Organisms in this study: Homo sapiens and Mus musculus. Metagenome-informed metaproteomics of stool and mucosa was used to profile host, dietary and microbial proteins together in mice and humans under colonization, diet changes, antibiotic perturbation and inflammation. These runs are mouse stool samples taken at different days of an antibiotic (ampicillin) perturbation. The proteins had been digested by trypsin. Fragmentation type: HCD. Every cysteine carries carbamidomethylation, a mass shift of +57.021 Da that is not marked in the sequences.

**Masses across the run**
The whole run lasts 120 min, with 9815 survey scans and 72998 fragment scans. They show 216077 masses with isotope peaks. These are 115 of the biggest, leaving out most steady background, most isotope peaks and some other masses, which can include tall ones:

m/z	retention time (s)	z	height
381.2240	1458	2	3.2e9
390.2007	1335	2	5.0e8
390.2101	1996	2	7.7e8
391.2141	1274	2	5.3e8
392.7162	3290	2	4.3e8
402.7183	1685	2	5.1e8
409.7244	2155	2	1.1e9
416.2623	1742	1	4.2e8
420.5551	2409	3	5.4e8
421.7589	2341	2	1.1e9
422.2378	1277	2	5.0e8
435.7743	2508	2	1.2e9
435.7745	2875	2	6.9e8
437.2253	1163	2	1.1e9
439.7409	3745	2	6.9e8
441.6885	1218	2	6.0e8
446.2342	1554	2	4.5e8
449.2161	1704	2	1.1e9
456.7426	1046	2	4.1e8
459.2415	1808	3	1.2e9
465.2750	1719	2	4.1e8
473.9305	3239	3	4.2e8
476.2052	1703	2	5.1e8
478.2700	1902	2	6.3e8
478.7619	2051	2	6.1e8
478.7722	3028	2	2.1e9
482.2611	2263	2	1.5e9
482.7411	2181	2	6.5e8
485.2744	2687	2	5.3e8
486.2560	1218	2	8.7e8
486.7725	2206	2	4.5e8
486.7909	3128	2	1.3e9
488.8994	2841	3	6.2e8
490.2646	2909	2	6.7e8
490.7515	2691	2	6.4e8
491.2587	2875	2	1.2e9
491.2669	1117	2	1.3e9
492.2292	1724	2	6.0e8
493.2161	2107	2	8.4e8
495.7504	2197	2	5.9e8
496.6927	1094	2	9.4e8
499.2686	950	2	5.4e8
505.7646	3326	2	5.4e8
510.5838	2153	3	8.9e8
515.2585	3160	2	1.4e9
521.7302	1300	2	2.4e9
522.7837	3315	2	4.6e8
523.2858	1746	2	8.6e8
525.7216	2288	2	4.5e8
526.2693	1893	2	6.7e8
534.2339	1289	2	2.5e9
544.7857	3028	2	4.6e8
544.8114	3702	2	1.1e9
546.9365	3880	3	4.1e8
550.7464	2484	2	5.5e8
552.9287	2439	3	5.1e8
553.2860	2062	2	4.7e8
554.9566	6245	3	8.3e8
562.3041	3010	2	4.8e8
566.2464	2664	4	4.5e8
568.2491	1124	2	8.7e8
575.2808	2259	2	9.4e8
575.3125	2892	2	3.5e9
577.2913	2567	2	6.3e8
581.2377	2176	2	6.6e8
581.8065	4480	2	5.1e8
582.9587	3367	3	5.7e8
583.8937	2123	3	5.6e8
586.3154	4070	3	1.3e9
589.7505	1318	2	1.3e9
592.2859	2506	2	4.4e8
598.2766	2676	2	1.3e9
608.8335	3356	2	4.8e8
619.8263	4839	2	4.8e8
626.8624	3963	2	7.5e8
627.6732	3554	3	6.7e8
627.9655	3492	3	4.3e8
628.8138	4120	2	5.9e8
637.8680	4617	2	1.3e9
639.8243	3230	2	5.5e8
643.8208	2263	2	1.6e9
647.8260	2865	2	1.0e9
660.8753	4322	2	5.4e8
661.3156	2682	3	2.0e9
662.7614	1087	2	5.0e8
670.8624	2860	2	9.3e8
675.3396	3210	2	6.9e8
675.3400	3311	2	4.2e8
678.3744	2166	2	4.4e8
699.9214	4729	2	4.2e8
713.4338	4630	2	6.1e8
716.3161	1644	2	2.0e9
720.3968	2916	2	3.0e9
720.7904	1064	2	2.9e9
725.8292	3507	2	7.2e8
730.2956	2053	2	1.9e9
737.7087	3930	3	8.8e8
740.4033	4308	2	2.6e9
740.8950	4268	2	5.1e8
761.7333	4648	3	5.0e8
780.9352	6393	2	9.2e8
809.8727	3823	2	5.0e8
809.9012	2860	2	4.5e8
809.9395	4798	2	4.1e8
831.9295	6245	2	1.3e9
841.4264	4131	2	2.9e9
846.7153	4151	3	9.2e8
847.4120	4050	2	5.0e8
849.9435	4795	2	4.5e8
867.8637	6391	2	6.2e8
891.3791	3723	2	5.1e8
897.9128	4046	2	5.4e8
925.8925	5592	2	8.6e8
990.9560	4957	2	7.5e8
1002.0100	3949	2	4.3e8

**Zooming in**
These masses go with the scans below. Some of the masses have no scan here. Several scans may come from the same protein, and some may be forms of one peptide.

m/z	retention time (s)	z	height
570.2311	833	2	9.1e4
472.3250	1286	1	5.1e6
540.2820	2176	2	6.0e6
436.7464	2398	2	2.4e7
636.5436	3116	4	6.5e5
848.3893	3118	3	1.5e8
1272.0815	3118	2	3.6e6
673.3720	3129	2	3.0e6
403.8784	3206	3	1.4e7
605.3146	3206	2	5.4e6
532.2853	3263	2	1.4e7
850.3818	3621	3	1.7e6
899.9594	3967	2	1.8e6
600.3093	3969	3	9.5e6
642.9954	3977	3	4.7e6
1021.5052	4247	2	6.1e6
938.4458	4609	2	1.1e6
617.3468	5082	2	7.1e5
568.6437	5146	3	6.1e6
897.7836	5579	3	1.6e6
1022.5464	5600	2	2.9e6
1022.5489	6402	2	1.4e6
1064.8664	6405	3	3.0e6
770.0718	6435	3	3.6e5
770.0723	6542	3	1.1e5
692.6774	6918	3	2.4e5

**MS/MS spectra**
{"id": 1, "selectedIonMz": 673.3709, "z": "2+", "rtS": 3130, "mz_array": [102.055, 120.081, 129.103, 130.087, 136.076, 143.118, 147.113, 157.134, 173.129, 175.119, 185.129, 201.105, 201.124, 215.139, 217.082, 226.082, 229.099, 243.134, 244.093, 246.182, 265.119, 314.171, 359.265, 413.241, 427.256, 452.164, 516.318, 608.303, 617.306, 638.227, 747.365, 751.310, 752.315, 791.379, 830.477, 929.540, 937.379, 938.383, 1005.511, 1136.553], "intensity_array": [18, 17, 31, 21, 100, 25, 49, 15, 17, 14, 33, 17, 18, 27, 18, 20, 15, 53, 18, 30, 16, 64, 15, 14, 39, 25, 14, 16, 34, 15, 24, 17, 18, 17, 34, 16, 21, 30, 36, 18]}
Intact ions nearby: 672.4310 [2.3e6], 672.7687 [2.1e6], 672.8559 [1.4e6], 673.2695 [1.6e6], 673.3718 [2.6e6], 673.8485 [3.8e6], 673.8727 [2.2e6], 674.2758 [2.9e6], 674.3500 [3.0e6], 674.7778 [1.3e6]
Possible peptides:
  LSSEVSNIAQAVK (firm, 99%)
From: Chloride channel accessory 3B (Clca3b, E9PUL3, Mus musculus)
Interpreted peaks: 147.113 is y1, 830.477 is y8, 129.103 is y1-H2O, 246.182 is y2, 130.087 is y1-NH3, 102.055 is imm(E), 201.124 is b2, 173.129 is a2, 929.540 is y9, 516.318 is y5

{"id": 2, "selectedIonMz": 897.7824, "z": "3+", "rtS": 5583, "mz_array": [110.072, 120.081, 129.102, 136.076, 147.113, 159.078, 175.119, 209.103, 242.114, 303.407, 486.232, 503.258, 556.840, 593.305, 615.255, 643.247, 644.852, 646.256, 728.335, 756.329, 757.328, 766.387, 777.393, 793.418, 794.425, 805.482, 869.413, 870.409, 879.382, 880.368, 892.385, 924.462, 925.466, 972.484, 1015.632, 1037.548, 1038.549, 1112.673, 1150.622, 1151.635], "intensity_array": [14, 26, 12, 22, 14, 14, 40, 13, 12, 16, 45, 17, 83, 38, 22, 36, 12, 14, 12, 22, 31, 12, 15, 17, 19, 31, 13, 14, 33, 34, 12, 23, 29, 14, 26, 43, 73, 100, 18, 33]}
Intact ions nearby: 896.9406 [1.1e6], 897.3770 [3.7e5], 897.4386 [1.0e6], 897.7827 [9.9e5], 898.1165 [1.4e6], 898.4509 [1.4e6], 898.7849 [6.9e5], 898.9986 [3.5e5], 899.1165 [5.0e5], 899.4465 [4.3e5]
Possible peptides:
  ASADFQNASPMTGTEAPPLPTFSLLK (tentative, 60%)
From: Chloride channel accessory 3B (Clca3b, E9PUL3, Mus musculus), if the peptide is right
Interpreted peaks: 1112.673 is y10, 556.840 is y10++, 805.482 is y7, 120.081 is imm(F), 159.078 is b2, 147.113 is y1, 892.385 is b9, 129.102 is y1-H2O

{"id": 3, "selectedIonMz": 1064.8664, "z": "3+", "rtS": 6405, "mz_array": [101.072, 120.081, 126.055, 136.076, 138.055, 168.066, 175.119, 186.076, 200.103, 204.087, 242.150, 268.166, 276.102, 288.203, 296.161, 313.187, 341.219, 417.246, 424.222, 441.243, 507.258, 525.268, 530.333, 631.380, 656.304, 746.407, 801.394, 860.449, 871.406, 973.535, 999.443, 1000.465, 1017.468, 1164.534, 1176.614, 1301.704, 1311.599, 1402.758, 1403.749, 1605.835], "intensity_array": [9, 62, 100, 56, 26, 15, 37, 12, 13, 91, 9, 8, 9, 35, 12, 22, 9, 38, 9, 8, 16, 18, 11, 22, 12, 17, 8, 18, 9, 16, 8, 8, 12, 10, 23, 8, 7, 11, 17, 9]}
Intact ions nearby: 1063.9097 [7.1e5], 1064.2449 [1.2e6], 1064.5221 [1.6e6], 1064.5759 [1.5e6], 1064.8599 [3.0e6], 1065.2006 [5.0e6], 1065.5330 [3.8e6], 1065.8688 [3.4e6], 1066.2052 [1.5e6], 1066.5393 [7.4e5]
Possible peptides:
  QAIQTMQSEFFYLTTN[+203.0794]LINDTIELR (fair, 80%)
From: Alpha-1-acid glycoprotein 1 (Orm1, Q60590, Mus musculus), if the peptide is right
Interpreted peaks: 120.081 is imm(F), 136.076 is imm(Y), 417.246 is y3, 175.119 is y1, 288.203 is y2, 631.380 is y5, 313.187 is b3, 860.449 is y7, 525.268 is b5-NH3, 746.407 is y6, 1403.749 is y10, 973.535 is y8, 200.103 is b2, 656.304 is b6-NH3, 296.161 is b3-NH3, 1017.468 is b9, 530.333 is y4, 1164.534 is b10, 242.150 is internal IQ, 871.406 is b8-NH3, 1605.835 is y12, 424.222 is b4-NH3, 341.219 is internal LIN, 101.072 is a1, 801.394 is b7, 441.243 is b4, 1311.599 is b11

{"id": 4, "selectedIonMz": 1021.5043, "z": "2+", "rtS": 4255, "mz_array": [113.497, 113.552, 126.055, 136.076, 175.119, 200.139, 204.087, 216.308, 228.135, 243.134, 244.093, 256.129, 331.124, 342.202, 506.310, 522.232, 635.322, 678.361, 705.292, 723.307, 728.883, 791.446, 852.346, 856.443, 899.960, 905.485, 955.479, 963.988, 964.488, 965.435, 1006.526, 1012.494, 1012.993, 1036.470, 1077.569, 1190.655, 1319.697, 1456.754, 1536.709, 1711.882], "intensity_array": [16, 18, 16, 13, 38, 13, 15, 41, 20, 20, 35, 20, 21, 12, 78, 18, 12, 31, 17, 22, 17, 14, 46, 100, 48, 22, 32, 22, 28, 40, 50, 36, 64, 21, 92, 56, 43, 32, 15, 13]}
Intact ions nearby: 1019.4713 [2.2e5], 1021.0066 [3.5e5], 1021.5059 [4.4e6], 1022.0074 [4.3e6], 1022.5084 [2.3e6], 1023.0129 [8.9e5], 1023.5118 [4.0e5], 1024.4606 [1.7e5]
Possible peptides:
  DQSPASHEIATNLGDFALR (tentative, 50%)
  DQSPASHEIATNLGDFAIR (tentative, 50%)
The I/L forms fit the peaks equally well.
From: Alpha-1-antitrypsin 1-4 (Serpina1d, Q00897, Mus musculus)
Interpreted peaks (first sequence): 856.443 is y16++, 1077.569 is y10, 506.310 is y4, 1012.993 is parent-NH3++, 1190.655 is y11, 1006.526 is y9, 899.960 is y17++, 852.346 is b8, 1319.697 is y12, 965.435 is b9, 175.119 is y1, 1012.494 is parent-H2O++, 244.093 is b2, 1456.754 is y13, 955.479 is y18-NH3++, 678.361 is y6, 964.488 is y18++ iso1, 905.485 is y8, 723.307 is b7, 963.988 is y18++, 1036.470 is b10, 331.124 is b3, 243.134 is internal EI, 228.135 is internal NL, 256.129 is internal SPA, 522.232 is internal PASHE, 705.292 is b7-H2O, 728.883 is y13++, 791.446 is y7, 200.139 is internal NL-CO, 1711.882 is y16

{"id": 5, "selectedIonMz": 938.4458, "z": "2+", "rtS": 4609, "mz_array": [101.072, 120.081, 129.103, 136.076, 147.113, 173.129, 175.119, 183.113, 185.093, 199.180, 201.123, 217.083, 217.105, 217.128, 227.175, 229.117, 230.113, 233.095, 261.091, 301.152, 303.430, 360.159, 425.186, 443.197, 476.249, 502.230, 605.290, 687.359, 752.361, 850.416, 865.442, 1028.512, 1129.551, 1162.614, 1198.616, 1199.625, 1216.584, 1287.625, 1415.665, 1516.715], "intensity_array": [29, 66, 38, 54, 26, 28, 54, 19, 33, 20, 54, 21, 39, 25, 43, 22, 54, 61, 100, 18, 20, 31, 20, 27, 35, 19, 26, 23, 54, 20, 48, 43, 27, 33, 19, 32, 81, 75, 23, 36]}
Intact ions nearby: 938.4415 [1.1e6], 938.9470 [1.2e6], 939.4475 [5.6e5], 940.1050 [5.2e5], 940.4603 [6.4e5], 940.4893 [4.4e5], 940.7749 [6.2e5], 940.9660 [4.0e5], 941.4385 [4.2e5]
Possible peptides:
  EMVTQASTYLFEATER (firm, 99%)
From: Chloride channel accessory 3B (Clca3b, E9PUL3, Mus musculus)
Interpreted peaks: 261.091 is b2, 1216.584 is y10, 1287.625 is y11, 120.081 is imm(F), 233.095 is a2, 201.123 is internal VT, 136.076 is imm(Y), 175.119 is y1, 230.113 is internal TQ, 752.361 is y6, 865.442 is y7, 1028.512 is y8, 1516.715 is y13, 476.249 is y4, 360.159 is b3, 101.072 is imm(Q), 173.129 is internal VT-CO, 1129.551 is y9, 443.197 is b4-H2O, 605.290 is y5, 1415.665 is y12, 183.113 is internal VT-H2O, 301.152 is internal TQA

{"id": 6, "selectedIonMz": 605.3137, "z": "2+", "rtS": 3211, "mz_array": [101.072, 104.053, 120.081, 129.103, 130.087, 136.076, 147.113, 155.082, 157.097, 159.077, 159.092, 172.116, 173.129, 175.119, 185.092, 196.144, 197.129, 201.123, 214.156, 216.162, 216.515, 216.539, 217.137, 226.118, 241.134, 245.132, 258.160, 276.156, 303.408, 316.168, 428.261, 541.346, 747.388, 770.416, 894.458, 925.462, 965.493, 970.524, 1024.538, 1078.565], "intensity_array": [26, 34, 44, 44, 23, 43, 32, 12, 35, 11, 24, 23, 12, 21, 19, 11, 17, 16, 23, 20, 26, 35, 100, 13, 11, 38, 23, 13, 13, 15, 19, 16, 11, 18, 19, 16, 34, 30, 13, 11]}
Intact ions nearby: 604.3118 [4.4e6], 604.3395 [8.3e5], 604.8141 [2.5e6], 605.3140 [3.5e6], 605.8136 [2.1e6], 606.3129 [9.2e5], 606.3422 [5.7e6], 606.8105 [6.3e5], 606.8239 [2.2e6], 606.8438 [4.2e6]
Possible peptides:
  MLAFDLKDEK (firm, 99%)
From: Alpha-1-acid glycoprotein 1 (Orm1, Q60590, Mus musculus) (or a close relative)
Interpreted peaks: 217.137 is a2, 120.081 is imm(F), 129.103 is y1-H2O, 245.132 is b2, 104.053 is imm(M), 965.493 is y8, 147.113 is y1, 130.087 is y1-NH3, 894.458 is y7, 316.168 is b3, 276.156 is y2, 747.388 is y6

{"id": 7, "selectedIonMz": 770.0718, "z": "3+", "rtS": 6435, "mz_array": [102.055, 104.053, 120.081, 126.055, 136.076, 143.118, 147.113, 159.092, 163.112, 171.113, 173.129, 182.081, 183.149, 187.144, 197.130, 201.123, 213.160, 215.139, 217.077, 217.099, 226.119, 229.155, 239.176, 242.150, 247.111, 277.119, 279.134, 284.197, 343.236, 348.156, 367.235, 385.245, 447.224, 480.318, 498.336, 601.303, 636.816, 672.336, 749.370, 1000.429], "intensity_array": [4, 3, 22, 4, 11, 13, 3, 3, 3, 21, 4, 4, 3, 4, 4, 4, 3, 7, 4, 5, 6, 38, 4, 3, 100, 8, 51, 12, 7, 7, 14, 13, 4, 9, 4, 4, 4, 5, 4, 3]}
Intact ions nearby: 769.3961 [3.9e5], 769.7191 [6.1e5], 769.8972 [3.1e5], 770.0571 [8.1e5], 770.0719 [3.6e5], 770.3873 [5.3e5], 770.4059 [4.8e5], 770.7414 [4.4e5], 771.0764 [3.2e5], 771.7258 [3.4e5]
Possible peptides:
  AVLTIDETGTEAAAATVLQVATY (tentative, 60%)
From: Alpha-1-antitrypsin 1-4 (Serpina1d, Q00897, Mus musculus), if the peptide is right
Interpreted peaks: 171.113 is b2, 367.235 is b4-H2O, 385.245 is b4, 143.118 is a2, 284.197 is b3, 136.076 is imm(Y), 480.318 is b5-H2O, 102.055 is imm(E), 182.081 is y1

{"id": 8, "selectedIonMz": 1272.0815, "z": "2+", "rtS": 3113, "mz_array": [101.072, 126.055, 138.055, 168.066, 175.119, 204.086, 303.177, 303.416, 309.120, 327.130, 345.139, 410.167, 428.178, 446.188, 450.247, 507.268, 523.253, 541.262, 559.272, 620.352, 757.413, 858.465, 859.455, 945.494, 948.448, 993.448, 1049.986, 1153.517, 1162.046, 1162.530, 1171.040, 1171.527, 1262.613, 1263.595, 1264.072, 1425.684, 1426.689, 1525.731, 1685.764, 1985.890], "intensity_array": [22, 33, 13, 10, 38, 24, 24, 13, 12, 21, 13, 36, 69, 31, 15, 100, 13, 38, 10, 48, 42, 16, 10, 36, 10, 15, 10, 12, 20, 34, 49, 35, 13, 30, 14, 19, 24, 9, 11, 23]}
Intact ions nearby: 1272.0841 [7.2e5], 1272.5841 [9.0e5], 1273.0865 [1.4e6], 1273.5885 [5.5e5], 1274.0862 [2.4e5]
Possible peptides:
  ESQTIGDQCVYN[+203.0794]STHLGFQR (good, 90%)
From: Alpha-1-acid glycoprotein 1 (Orm1, Q60590, Mus musculus)
Interpreted peaks: 507.268 is y4, 428.178 is b4-H2O, 620.352 is y5, 757.413 is y6, 541.262 is b5-H2O, 175.119 is y1, 945.494 is y8, 446.188 is b4, 303.177 is y2, 1426.689 is y10 iso1, 101.072 is imm(Q), 327.130 is b3-H2O, 1425.684 is y10, 858.465 is y7, 450.247 is y3, 1262.613 is y9, 345.139 is b3, 559.272 is b5

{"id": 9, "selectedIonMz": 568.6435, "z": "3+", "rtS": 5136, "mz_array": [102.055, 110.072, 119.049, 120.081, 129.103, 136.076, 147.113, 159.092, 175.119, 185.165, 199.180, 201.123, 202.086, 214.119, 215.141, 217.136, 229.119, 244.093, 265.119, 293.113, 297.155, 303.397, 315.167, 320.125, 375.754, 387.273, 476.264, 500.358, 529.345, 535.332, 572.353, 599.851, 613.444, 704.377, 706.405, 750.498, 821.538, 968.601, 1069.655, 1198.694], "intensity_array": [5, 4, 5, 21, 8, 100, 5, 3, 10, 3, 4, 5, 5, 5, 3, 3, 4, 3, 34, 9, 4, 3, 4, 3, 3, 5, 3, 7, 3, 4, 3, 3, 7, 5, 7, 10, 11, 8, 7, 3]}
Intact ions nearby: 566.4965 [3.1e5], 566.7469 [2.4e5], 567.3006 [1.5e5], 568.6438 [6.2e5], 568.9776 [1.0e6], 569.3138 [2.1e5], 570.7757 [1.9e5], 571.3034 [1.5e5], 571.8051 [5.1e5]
Possible peptides:
  YEGGVETFAHLIVLR (firm, 99%)
From: Alpha-1-acid glycoprotein 1 (Orm1, Q60590, Mus musculus)
Interpreted peaks: 136.076 is imm(Y), 265.119 is a2, 120.081 is imm(F), 821.538 is y7, 750.498 is y6, 175.119 is y1, 293.113 is b2, 968.601 is y8, 613.444 is y5, 706.405 is y13++, 500.358 is y4, 1069.655 is y9, 201.123 is internal VE-CO, 102.055 is imm(E), 214.119 is internal GGV, 387.273 is y3, 535.332 is y9++, 110.072 is imm(H), 229.119 is internal VE, 1198.694 is y10, 375.754 is y6++, 599.851 is y10++, 244.093 is internal EGG

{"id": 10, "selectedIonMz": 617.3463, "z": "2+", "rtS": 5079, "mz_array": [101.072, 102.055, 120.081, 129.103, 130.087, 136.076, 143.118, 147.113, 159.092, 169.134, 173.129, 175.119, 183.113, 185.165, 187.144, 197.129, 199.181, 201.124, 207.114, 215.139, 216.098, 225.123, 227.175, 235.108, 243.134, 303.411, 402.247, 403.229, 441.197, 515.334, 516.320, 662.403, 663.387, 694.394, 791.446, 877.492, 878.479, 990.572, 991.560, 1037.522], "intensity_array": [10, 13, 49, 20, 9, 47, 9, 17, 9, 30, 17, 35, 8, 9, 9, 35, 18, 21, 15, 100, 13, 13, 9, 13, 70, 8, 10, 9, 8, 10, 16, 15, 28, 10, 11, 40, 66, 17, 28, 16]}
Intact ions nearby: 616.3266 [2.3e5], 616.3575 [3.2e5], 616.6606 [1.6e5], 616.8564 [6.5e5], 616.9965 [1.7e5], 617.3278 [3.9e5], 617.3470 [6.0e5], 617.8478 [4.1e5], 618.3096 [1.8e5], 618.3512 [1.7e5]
Possible peptides:
  ELISQFLLN[+0.9840]R (good, 85%)
  ELISQ[+0.9840]FLLNR (speculative, 15%)
Too few site-determining ions to place the modification firmly.
From: Alpha-1-antitrypsin 1-4 (Serpina1d, Q00897, Mus musculus)
Interpreted peaks (first sequence): 215.139 is a2, 243.134 is b2, 878.479 is y7, 120.081 is imm(F), 175.119 is y1, 663.387 is y5, 991.560 is y8, 201.124 is internal IS, 199.181 is internal LI-CO, 173.129 is internal IS-CO, 516.320 is y4, 216.098 is internal SQ, 225.123 is b2-H2O, 102.055 is a1, 791.446 is y6, 101.072 is imm(Q), 403.229 is y3, 227.175 is internal LI, 183.113 is internal IS-H2O

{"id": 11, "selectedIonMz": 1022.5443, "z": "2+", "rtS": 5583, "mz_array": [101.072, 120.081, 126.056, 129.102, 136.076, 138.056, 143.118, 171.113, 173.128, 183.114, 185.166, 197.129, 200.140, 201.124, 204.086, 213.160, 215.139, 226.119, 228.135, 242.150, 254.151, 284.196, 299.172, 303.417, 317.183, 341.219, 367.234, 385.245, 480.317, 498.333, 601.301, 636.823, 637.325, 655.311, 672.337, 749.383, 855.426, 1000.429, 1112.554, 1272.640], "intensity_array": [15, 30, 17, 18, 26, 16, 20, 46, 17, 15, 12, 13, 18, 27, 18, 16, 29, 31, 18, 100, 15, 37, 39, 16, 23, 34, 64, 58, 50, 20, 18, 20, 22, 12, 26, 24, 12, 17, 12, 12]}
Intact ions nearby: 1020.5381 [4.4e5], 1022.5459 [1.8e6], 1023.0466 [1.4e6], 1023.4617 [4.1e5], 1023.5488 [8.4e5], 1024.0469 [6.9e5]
Possible peptides:
  AVLTIDETGTEAAAATVLQVA (good, 90%)
From: Alpha-1-antitrypsin 1-4 (Serpina1d, Q00897, Mus musculus)
Interpreted peaks: 367.234 is b4-H2O, 385.245 is b4, 480.317 is b5-H2O, 171.113 is b2, 299.172 is y3-H2O, 284.196 is b3, 341.219 is internal VLQ, 317.183 is y3, 498.333 is b5, 143.118 is a2, 101.072 is imm(Q), 1272.640 is b13, 1112.554 is b11-H2O

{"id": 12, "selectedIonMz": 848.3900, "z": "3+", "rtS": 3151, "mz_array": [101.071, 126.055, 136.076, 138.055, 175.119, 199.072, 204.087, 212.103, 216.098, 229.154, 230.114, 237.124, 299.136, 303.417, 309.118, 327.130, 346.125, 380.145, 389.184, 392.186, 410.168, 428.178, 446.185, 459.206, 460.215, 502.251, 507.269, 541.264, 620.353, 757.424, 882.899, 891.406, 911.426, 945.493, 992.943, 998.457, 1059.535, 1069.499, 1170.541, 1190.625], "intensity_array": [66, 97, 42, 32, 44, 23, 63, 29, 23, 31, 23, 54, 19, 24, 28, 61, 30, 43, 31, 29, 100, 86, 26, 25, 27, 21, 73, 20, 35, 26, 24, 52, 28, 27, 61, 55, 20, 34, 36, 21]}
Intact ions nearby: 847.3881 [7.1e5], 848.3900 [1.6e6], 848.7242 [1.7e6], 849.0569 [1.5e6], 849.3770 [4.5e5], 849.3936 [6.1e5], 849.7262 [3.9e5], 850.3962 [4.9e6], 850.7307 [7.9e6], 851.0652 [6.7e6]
Same neutral mass and time as scan 8, whose b4, y4, y5, y6 and y8 are here too. So this is probably the same peptide, though this scan can't settle it alone.
Possible peptides: no confident match

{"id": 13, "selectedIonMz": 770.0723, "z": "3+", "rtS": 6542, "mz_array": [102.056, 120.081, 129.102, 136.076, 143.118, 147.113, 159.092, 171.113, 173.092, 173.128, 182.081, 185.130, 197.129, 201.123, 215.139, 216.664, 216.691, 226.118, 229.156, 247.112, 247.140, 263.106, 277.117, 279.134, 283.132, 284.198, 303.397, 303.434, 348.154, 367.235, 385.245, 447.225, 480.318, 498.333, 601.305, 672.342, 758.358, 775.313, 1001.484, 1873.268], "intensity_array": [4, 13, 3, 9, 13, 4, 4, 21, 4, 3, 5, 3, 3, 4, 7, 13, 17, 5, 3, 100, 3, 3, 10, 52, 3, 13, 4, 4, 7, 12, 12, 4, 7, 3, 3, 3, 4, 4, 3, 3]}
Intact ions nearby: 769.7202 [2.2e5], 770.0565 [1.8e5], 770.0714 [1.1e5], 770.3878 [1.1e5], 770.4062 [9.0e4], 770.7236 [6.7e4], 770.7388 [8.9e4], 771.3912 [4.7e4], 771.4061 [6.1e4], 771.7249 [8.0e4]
Relative to scan 11, the neutral mass is about 264.12 Da heavier. The peaks in common include scan 11's b2, b3, b4 and b5.
Possible peptides:
  AVLTIDETGTEAAAATVLQVATY (good, 90%)
From: Alpha-1-antitrypsin 1-4 (Serpina1d, Q00897, Mus musculus)
Interpreted peaks: 171.113 is b2, 143.118 is a2, 284.198 is b3, 367.235 is b4-H2O, 385.245 is b4, 136.076 is imm(Y), 480.318 is b5-H2O, 182.081 is y1, 102.056 is imm(E), 283.132 is y2, 498.333 is b5

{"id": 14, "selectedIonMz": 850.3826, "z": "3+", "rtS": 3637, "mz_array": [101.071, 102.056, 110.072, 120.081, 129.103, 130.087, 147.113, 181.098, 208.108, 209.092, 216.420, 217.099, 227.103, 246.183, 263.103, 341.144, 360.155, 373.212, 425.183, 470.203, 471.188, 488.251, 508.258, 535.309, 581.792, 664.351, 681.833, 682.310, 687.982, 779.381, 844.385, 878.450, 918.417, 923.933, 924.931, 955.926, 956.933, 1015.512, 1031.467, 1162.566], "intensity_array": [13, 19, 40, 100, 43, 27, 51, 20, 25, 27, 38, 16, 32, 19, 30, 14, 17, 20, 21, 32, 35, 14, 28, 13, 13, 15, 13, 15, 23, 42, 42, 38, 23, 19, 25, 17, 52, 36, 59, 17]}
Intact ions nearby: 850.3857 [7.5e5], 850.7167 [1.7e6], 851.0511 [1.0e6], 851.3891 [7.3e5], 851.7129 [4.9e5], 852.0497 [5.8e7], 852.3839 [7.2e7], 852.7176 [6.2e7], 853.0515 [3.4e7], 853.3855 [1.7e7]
Possible peptides:
  QPFDPENTEEAEFHVDESTTVK (firm, 99%)
From: Alpha-1-antitrypsin 1-4 (Serpina1d, Q00897, Mus musculus)
Interpreted peaks: 120.081 is imm(F), 1031.467 is y18++, 147.113 is y1, 129.103 is y1-H2O, 779.381 is y7, 844.385 is parent-H2O+++, 110.072 is imm(H), 878.450 is y8, 1015.512 is y9, 471.188 is b4-NH3, 227.103 is internal PE, 470.203 is b4-H2O, 263.103 is internal FD, 508.258 is y9++, 130.087 is y1-NH3, 209.092 is b2-NH3, 208.108 is b2-H2O, 918.417 is y16++, 246.183 is y2, 102.056 is imm(E), 360.155 is internal PFD, 1162.566 is y10, 664.351 is y6, 341.144 is internal PEN, 681.833 is y12++, 101.071 is a1, 581.792 is y10++, 535.309 is y5

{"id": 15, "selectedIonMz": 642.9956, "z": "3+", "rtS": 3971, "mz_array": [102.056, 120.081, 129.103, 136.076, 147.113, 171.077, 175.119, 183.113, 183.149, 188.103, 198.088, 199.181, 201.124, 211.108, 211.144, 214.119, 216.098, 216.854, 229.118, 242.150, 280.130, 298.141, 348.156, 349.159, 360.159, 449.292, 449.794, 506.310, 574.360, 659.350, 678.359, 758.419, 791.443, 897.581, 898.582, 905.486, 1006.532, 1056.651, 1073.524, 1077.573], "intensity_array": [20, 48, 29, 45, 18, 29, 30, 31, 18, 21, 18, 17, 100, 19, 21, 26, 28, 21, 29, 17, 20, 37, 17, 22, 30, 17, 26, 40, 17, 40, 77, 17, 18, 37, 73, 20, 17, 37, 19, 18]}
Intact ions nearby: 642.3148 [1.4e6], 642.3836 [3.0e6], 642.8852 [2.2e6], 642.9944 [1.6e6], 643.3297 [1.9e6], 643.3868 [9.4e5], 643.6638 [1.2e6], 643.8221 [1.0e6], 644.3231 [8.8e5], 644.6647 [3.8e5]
Possible peptides:
  QSPASHEIATNLGDFALR (tentative, 45%)
  QSPASHEIATNLGDFAIR (tentative, 45%)
The I/L forms fit the peaks equally well.
From: Alpha-1-antitrypsin 1-4 (Serpina1d, Q00897, Mus musculus)
Interpreted peaks (first sequence): 678.359 is y6, 120.081 is imm(F), 506.310 is y4, 175.119 is y1, 360.159 is b7-H2O++, 216.098 is b2, 188.103 is a2, 102.056 is imm(E), 905.486 is y8, 791.443 is y7, 1077.573 is y10, 198.088 is b2-H2O, 1006.532 is y9

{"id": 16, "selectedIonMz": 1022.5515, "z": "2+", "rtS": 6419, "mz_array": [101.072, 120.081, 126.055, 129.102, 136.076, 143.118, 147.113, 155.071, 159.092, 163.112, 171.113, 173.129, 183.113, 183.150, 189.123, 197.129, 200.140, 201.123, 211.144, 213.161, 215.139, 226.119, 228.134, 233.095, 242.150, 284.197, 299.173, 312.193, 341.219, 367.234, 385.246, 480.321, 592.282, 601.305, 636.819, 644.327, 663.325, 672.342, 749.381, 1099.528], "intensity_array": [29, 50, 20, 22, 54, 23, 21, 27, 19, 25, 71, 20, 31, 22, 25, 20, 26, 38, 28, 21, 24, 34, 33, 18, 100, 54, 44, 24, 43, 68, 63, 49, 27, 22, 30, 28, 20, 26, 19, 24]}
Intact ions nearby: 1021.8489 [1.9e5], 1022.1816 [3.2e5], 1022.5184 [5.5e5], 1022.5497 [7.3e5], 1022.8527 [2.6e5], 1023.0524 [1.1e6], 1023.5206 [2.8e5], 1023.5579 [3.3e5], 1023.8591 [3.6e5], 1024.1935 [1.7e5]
Same precursor as scan 11, but 14 min later. Recurring here: scan 11's b2, b3 and b4.
Possible peptides:
  AVLTIDETGTEAAAATVLQVA (tentative, 60%)
From: Alpha-1-antitrypsin 1-4 (Serpina1d, Q00897, Mus musculus), if the peptide is right
Interpreted peaks: 171.113 is b2, 367.234 is b4-H2O, 385.246 is b4, 284.197 is b3, 480.321 is b5-H2O, 299.173 is y3-H2O, 341.219 is internal VLQ, 101.072 is imm(Q), 189.123 is y2, 143.118 is a2

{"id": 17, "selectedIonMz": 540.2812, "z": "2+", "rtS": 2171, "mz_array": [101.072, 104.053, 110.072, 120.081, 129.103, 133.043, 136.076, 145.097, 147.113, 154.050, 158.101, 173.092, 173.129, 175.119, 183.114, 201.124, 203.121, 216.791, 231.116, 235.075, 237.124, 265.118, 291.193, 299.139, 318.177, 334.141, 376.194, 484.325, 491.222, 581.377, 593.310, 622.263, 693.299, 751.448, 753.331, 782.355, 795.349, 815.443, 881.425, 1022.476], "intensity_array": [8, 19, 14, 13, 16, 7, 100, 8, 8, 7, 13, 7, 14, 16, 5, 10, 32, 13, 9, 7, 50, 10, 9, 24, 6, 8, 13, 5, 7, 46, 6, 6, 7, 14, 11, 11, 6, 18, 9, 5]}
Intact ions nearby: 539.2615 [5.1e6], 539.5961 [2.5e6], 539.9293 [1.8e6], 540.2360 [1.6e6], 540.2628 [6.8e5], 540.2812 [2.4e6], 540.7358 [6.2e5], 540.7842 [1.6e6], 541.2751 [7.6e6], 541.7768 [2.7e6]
Possible peptides:
  TYSM[+15.9949]PPIVR (firm, 99%)
From: Alpha-1-antitrypsin 1-4 (Serpina1d, Q00897, Mus musculus)
Interpreted peaks: 136.076 is imm(Y), 237.124 is a2, 581.377 is y5, 104.053 is imm(M), 815.443 is y7, 175.119 is y1, 751.448 is y7-CH4SO, 265.118 is b2, 291.193 is y5++, 334.141 is b3-H2O, 693.299 is b6, 235.075 is internal SM[+15.9949], 484.325 is y4

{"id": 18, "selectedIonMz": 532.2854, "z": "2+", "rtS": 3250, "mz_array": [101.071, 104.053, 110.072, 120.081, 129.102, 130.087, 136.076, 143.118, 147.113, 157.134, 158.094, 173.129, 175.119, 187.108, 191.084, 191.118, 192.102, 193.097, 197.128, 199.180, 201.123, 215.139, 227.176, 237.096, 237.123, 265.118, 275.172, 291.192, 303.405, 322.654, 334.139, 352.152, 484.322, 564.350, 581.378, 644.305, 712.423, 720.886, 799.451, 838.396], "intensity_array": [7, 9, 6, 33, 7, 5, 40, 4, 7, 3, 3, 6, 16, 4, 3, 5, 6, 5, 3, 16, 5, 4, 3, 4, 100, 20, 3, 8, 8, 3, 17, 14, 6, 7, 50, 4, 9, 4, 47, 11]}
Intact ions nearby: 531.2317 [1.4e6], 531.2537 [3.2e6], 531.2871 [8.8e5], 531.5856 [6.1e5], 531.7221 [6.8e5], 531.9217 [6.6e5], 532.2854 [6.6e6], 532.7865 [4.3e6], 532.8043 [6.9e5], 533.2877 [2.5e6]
Compared with scan 17, this peptide measures about 15.99 Da lighter. Shared peaks include scan 17's b2, y1, y4, y5 and y5++. Shifted by that mass: scan 17's y7 to 799.451.
Possible peptides:
  TYSMPPIVR (firm, 99%)
From: Alpha-1-antitrypsin 1-4 (Serpina1d, Q00897, Mus musculus)
Interpreted peaks: 237.123 is a2, 581.378 is y5, 799.451 is y7, 136.076 is imm(Y), 265.118 is b2, 334.139 is b3-H2O, 175.119 is y1, 352.152 is b3, 712.423 is y6, 104.053 is imm(M), 291.192 is y5++, 564.350 is y5-NH3, 484.322 is y4, 158.094 is y1-NH3

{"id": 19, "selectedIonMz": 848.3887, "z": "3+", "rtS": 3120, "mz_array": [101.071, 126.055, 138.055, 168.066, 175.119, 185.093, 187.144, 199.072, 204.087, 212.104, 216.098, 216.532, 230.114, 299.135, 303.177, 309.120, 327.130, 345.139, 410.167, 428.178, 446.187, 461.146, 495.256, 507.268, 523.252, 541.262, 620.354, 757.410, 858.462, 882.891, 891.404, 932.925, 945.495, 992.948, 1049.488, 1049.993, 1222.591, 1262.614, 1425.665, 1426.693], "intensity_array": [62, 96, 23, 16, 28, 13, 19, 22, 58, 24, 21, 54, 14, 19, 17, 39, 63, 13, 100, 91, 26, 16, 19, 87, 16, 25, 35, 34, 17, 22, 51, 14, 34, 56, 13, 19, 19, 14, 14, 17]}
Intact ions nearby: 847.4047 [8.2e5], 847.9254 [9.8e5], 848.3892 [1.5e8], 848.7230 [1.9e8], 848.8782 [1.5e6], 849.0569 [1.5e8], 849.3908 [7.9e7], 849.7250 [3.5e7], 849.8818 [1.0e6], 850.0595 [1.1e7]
Same neutral mass as scan 8, in a different charge state and at about the same time. The peaks in common include scan 8's y2, y4, y5, y6, y7, y8, y9 and y10.
Possible peptides:
  ESQTIGDQCVYN[+203.0794]STHLGFQR (good, 90%)
From: Alpha-1-acid glycoprotein 1 (Orm1, Q60590, Mus musculus)
Interpreted peaks: 428.178 is b4-H2O, 507.268 is y4, 327.130 is b3-H2O, 101.071 is imm(Q), 992.948 is y15++, 620.354 is y5, 757.410 is y6, 945.495 is y8, 175.119 is y1, 446.187 is b4, 541.262 is b5-H2O, 212.104 is internal QT-H2O, 199.072 is b2-H2O, 216.098 is internal SQ, 1049.993 is y16++ iso1, 303.177 is y2, 858.462 is y7, 461.146 is internal GDQC, 230.114 is internal QT, 1425.665 is y10, 1262.614 is y9, 1049.488 is y16++, 345.139 is b3

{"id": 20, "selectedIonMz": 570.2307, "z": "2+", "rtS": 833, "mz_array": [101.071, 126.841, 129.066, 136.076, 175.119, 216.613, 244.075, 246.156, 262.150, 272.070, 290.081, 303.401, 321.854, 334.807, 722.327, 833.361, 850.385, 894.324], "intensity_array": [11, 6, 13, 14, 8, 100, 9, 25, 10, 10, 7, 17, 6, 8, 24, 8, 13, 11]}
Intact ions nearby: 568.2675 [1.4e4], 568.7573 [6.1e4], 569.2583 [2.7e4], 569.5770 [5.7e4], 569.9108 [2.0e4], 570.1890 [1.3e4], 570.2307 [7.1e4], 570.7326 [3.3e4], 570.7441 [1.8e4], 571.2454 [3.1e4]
Possible peptides:
  ECQGGSCVSR (good, 90%)
From: Chloride channel accessory 3B (Clca3b, E9PUL3, Mus musculus)
Interpreted peaks: 722.327 is y7, 850.385 is y8, 101.071 is imm(Q), 272.070 is b2-H2O, 262.150 is y2, 175.119 is y1, 833.361 is y8-NH3, 290.081 is b2

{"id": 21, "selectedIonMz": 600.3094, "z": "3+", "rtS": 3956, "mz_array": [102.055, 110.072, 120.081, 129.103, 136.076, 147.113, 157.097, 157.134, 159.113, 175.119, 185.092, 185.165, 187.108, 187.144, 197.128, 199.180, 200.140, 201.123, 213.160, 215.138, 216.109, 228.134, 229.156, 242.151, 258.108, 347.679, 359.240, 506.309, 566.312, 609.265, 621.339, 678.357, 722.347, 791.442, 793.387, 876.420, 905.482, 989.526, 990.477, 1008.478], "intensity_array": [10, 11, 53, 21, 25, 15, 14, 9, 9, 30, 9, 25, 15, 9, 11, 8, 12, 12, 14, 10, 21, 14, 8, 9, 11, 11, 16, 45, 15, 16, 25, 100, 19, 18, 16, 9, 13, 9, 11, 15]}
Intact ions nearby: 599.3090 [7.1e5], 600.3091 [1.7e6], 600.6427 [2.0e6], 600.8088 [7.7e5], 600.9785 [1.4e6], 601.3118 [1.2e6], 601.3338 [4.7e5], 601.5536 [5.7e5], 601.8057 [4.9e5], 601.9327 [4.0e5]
Possible peptides:
  SPASHEIATNLGDFALR (tentative, 50%)
  SPASHEIATNLGDFAIR (tentative, 50%)
The I/L forms fit the peaks equally well.
From: Alpha-1-antitrypsin 1-4 (Serpina1d, Q00897, Mus musculus)
Interpreted peaks (first sequence): 678.357 is y6, 120.081 is imm(F), 506.309 is y4, 175.119 is y1, 621.339 is y5, 722.347 is b7, 791.442 is y7, 793.387 is b8, 609.265 is b6, 359.240 is y3, 1008.478 is b10, 157.097 is a2, 228.134 is a3, 905.482 is y8, 110.072 is imm(H), 102.055 is imm(E), 185.092 is b2, 876.420 is b9-H2O

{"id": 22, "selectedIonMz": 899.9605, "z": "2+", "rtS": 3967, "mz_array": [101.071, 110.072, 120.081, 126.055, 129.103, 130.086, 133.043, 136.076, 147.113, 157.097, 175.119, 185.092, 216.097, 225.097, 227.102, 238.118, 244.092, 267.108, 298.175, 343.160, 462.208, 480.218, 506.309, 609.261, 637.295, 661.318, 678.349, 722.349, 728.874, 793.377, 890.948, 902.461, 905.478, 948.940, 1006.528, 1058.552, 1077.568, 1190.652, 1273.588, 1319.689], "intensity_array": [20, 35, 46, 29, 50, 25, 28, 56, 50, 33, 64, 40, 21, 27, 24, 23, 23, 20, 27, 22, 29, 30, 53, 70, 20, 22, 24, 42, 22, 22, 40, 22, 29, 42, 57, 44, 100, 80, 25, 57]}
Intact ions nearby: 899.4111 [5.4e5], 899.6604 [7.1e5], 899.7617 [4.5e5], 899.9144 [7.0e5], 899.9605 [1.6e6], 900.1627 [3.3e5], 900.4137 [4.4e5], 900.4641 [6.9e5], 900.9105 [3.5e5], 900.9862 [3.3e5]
Possible peptides:
  SPASHEIATNLGDFALR (tentative, 50%)
  SPASHEIATNLGDFAIR (tentative, 50%)
The I/L forms fit the peaks equally well.
From: Alpha-1-antitrypsin 1-4 (Serpina1d, Q00897, Mus musculus)
Interpreted peaks (first sequence): 1077.568 is y10, 1190.652 is y11, 609.261 is b6, 175.119 is y1, 1319.689 is y12, 1006.528 is y9, 506.309 is y4, 120.081 is imm(F), 722.349 is b7, 890.948 is parent-H2O++, 185.092 is b2, 110.072 is imm(H), 157.097 is a2, 480.218 is b5, 905.478 is y8, 462.208 is b5-H2O, 225.097 is internal SH, 678.349 is y6, 238.118 is b3-H2O, 728.874 is y13++, 343.160 is b4, 793.377 is b8, 661.318 is y6-NH3, 216.097 is internal TN, 267.108 is internal HE

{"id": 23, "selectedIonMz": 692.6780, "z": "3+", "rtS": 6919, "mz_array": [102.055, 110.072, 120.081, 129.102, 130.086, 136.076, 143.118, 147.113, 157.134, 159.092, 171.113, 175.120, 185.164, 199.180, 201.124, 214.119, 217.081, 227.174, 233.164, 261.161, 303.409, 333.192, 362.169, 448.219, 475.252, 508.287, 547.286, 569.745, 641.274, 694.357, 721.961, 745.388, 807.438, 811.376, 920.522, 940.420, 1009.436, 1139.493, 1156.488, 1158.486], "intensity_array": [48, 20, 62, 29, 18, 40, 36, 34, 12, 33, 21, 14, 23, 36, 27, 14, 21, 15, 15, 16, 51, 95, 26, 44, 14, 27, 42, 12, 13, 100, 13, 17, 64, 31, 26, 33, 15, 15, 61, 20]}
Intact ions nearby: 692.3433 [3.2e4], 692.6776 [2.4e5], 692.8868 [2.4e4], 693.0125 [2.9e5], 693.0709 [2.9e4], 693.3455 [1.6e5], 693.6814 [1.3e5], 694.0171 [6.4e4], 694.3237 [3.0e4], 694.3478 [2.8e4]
Possible peptides:
  AVTHVGMDESEIIFVDWK (firm, 99%)
From: Alpha-1-acid glycoprotein 1 (Orm1, Q60590, Mus musculus) (or a close relative)
Interpreted peaks: 694.357 is y5, 333.192 is y2, 807.438 is y6, 120.081 is imm(F), 1156.488 is b11, 102.055 is imm(E), 448.219 is y3, 547.286 is y4, 199.180 is internal II-CO, 143.118 is a2, 147.113 is y1, 940.420 is b9, 159.092 is imm(W), 811.376 is b8, 129.102 is y1-H2O, 508.287 is b5, 201.124 is internal VT, 920.522 is y7, 362.169 is internal FVD, 217.081 is internal ES, 171.113 is b2, 110.072 is imm(H), 130.086 is y1-NH3, 261.161 is internal IF, 227.174 is internal II, 1009.436 is b10-H2O, 233.164 is internal IF-CO, 475.252 is internal IFVD, 569.745 is b11-H2O++

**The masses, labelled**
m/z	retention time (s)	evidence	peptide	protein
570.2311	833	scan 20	ECQGGSCVSR	Clca3b
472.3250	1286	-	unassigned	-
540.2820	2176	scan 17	TYSM[+15.9949]PPIVR	Serpina1d
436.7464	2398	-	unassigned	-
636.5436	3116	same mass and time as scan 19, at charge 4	ESQTIGDQCVYN[+203.0794]STHLGFQR	Orm1
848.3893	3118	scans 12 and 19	ESQTIGDQCVYN[+203.0794]STHLGFQR	Orm1
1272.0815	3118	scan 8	ESQTIGDQCVYN[+203.0794]STHLGFQR	Orm1
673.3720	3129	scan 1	LSSEVSNIAQAVK	Clca3b
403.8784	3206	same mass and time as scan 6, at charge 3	MLAFDLKDEK	Orm1 (or a close relative)
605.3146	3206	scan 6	MLAFDLKDEK	Orm1 (or a close relative)
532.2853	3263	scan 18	TYSMPPIVR	Serpina1d
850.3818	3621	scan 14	QPFDPENTEEAEFHVDESTTVK	Serpina1d
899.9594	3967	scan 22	SPASHEIATNLGDFALR (I or L uncertain)	Serpina1d
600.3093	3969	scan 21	SPASHEIATNLGDFALR (I or L uncertain)	Serpina1d
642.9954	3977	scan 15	QSPASHEIATNLGDFALR (I or L uncertain)	Serpina1d
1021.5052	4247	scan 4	DQSPASHEIATNLGDFALR (I or L uncertain)	Serpina1d
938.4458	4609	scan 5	EMVTQASTYLFEATER	Clca3b
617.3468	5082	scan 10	ELISQFLLN[+0.9840]R (site uncertain)	Serpina1d
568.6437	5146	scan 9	YEGGVETFAHLIVLR	Orm1
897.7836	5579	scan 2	ASADFQNASPMTGTEAPPLPTFSLLK (uncertain)	Clca3b, if the peptide is right
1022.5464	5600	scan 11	AVLTIDETGTEAAAATVLQVA	Serpina1d
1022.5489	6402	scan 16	AVLTIDETGTEAAAATVLQVA (uncertain)	Serpina1d, if the peptide is right
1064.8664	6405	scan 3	QAIQTMQSEFFYLTTN[+203.0794]LINDTIELR (uncertain)	Orm1, if the peptide is right
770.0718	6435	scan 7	AVLTIDETGTEAAAATVLQVATY (uncertain)	Serpina1d, if the peptide is right
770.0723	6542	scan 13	AVLTIDETGTEAAAATVLQVATY	Serpina1d
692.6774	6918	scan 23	AVTHVGMDESEIIFVDWK	Orm1 (or a close relative)

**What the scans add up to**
- Scans 1, 5 and 20: 3 peptides of Chloride channel accessory 3B (Clca3b, E9PUL3, Mus musculus). These scans cover residues 54-69, 199-208 and 860-872 of its 1044 residues. Scan 2 may belong here too.
- Scans 4, 10, 11, 13, 14, 15, 17, 18, 21 and 22: 8 peptides of Alpha-1-antitrypsin 1-4 (Serpina1d, Q00897, Mus musculus). These scans cover residues 36-54, 214-235, 288-297 and 355-384 of its 413 residues. Scans 7 and 16 may belong here too.
- Scans 6, 8, 9, 19 and 23: 4 peptides of Alpha-1-acid glycoprotein 1 (Orm1, Q60590, Mus musculus). These scans cover residues 83-102, 110-124, 130-139 and 163-180 of its 207 residues. 2 of the peptides could also come from a close relative. Scan 3 may belong here too.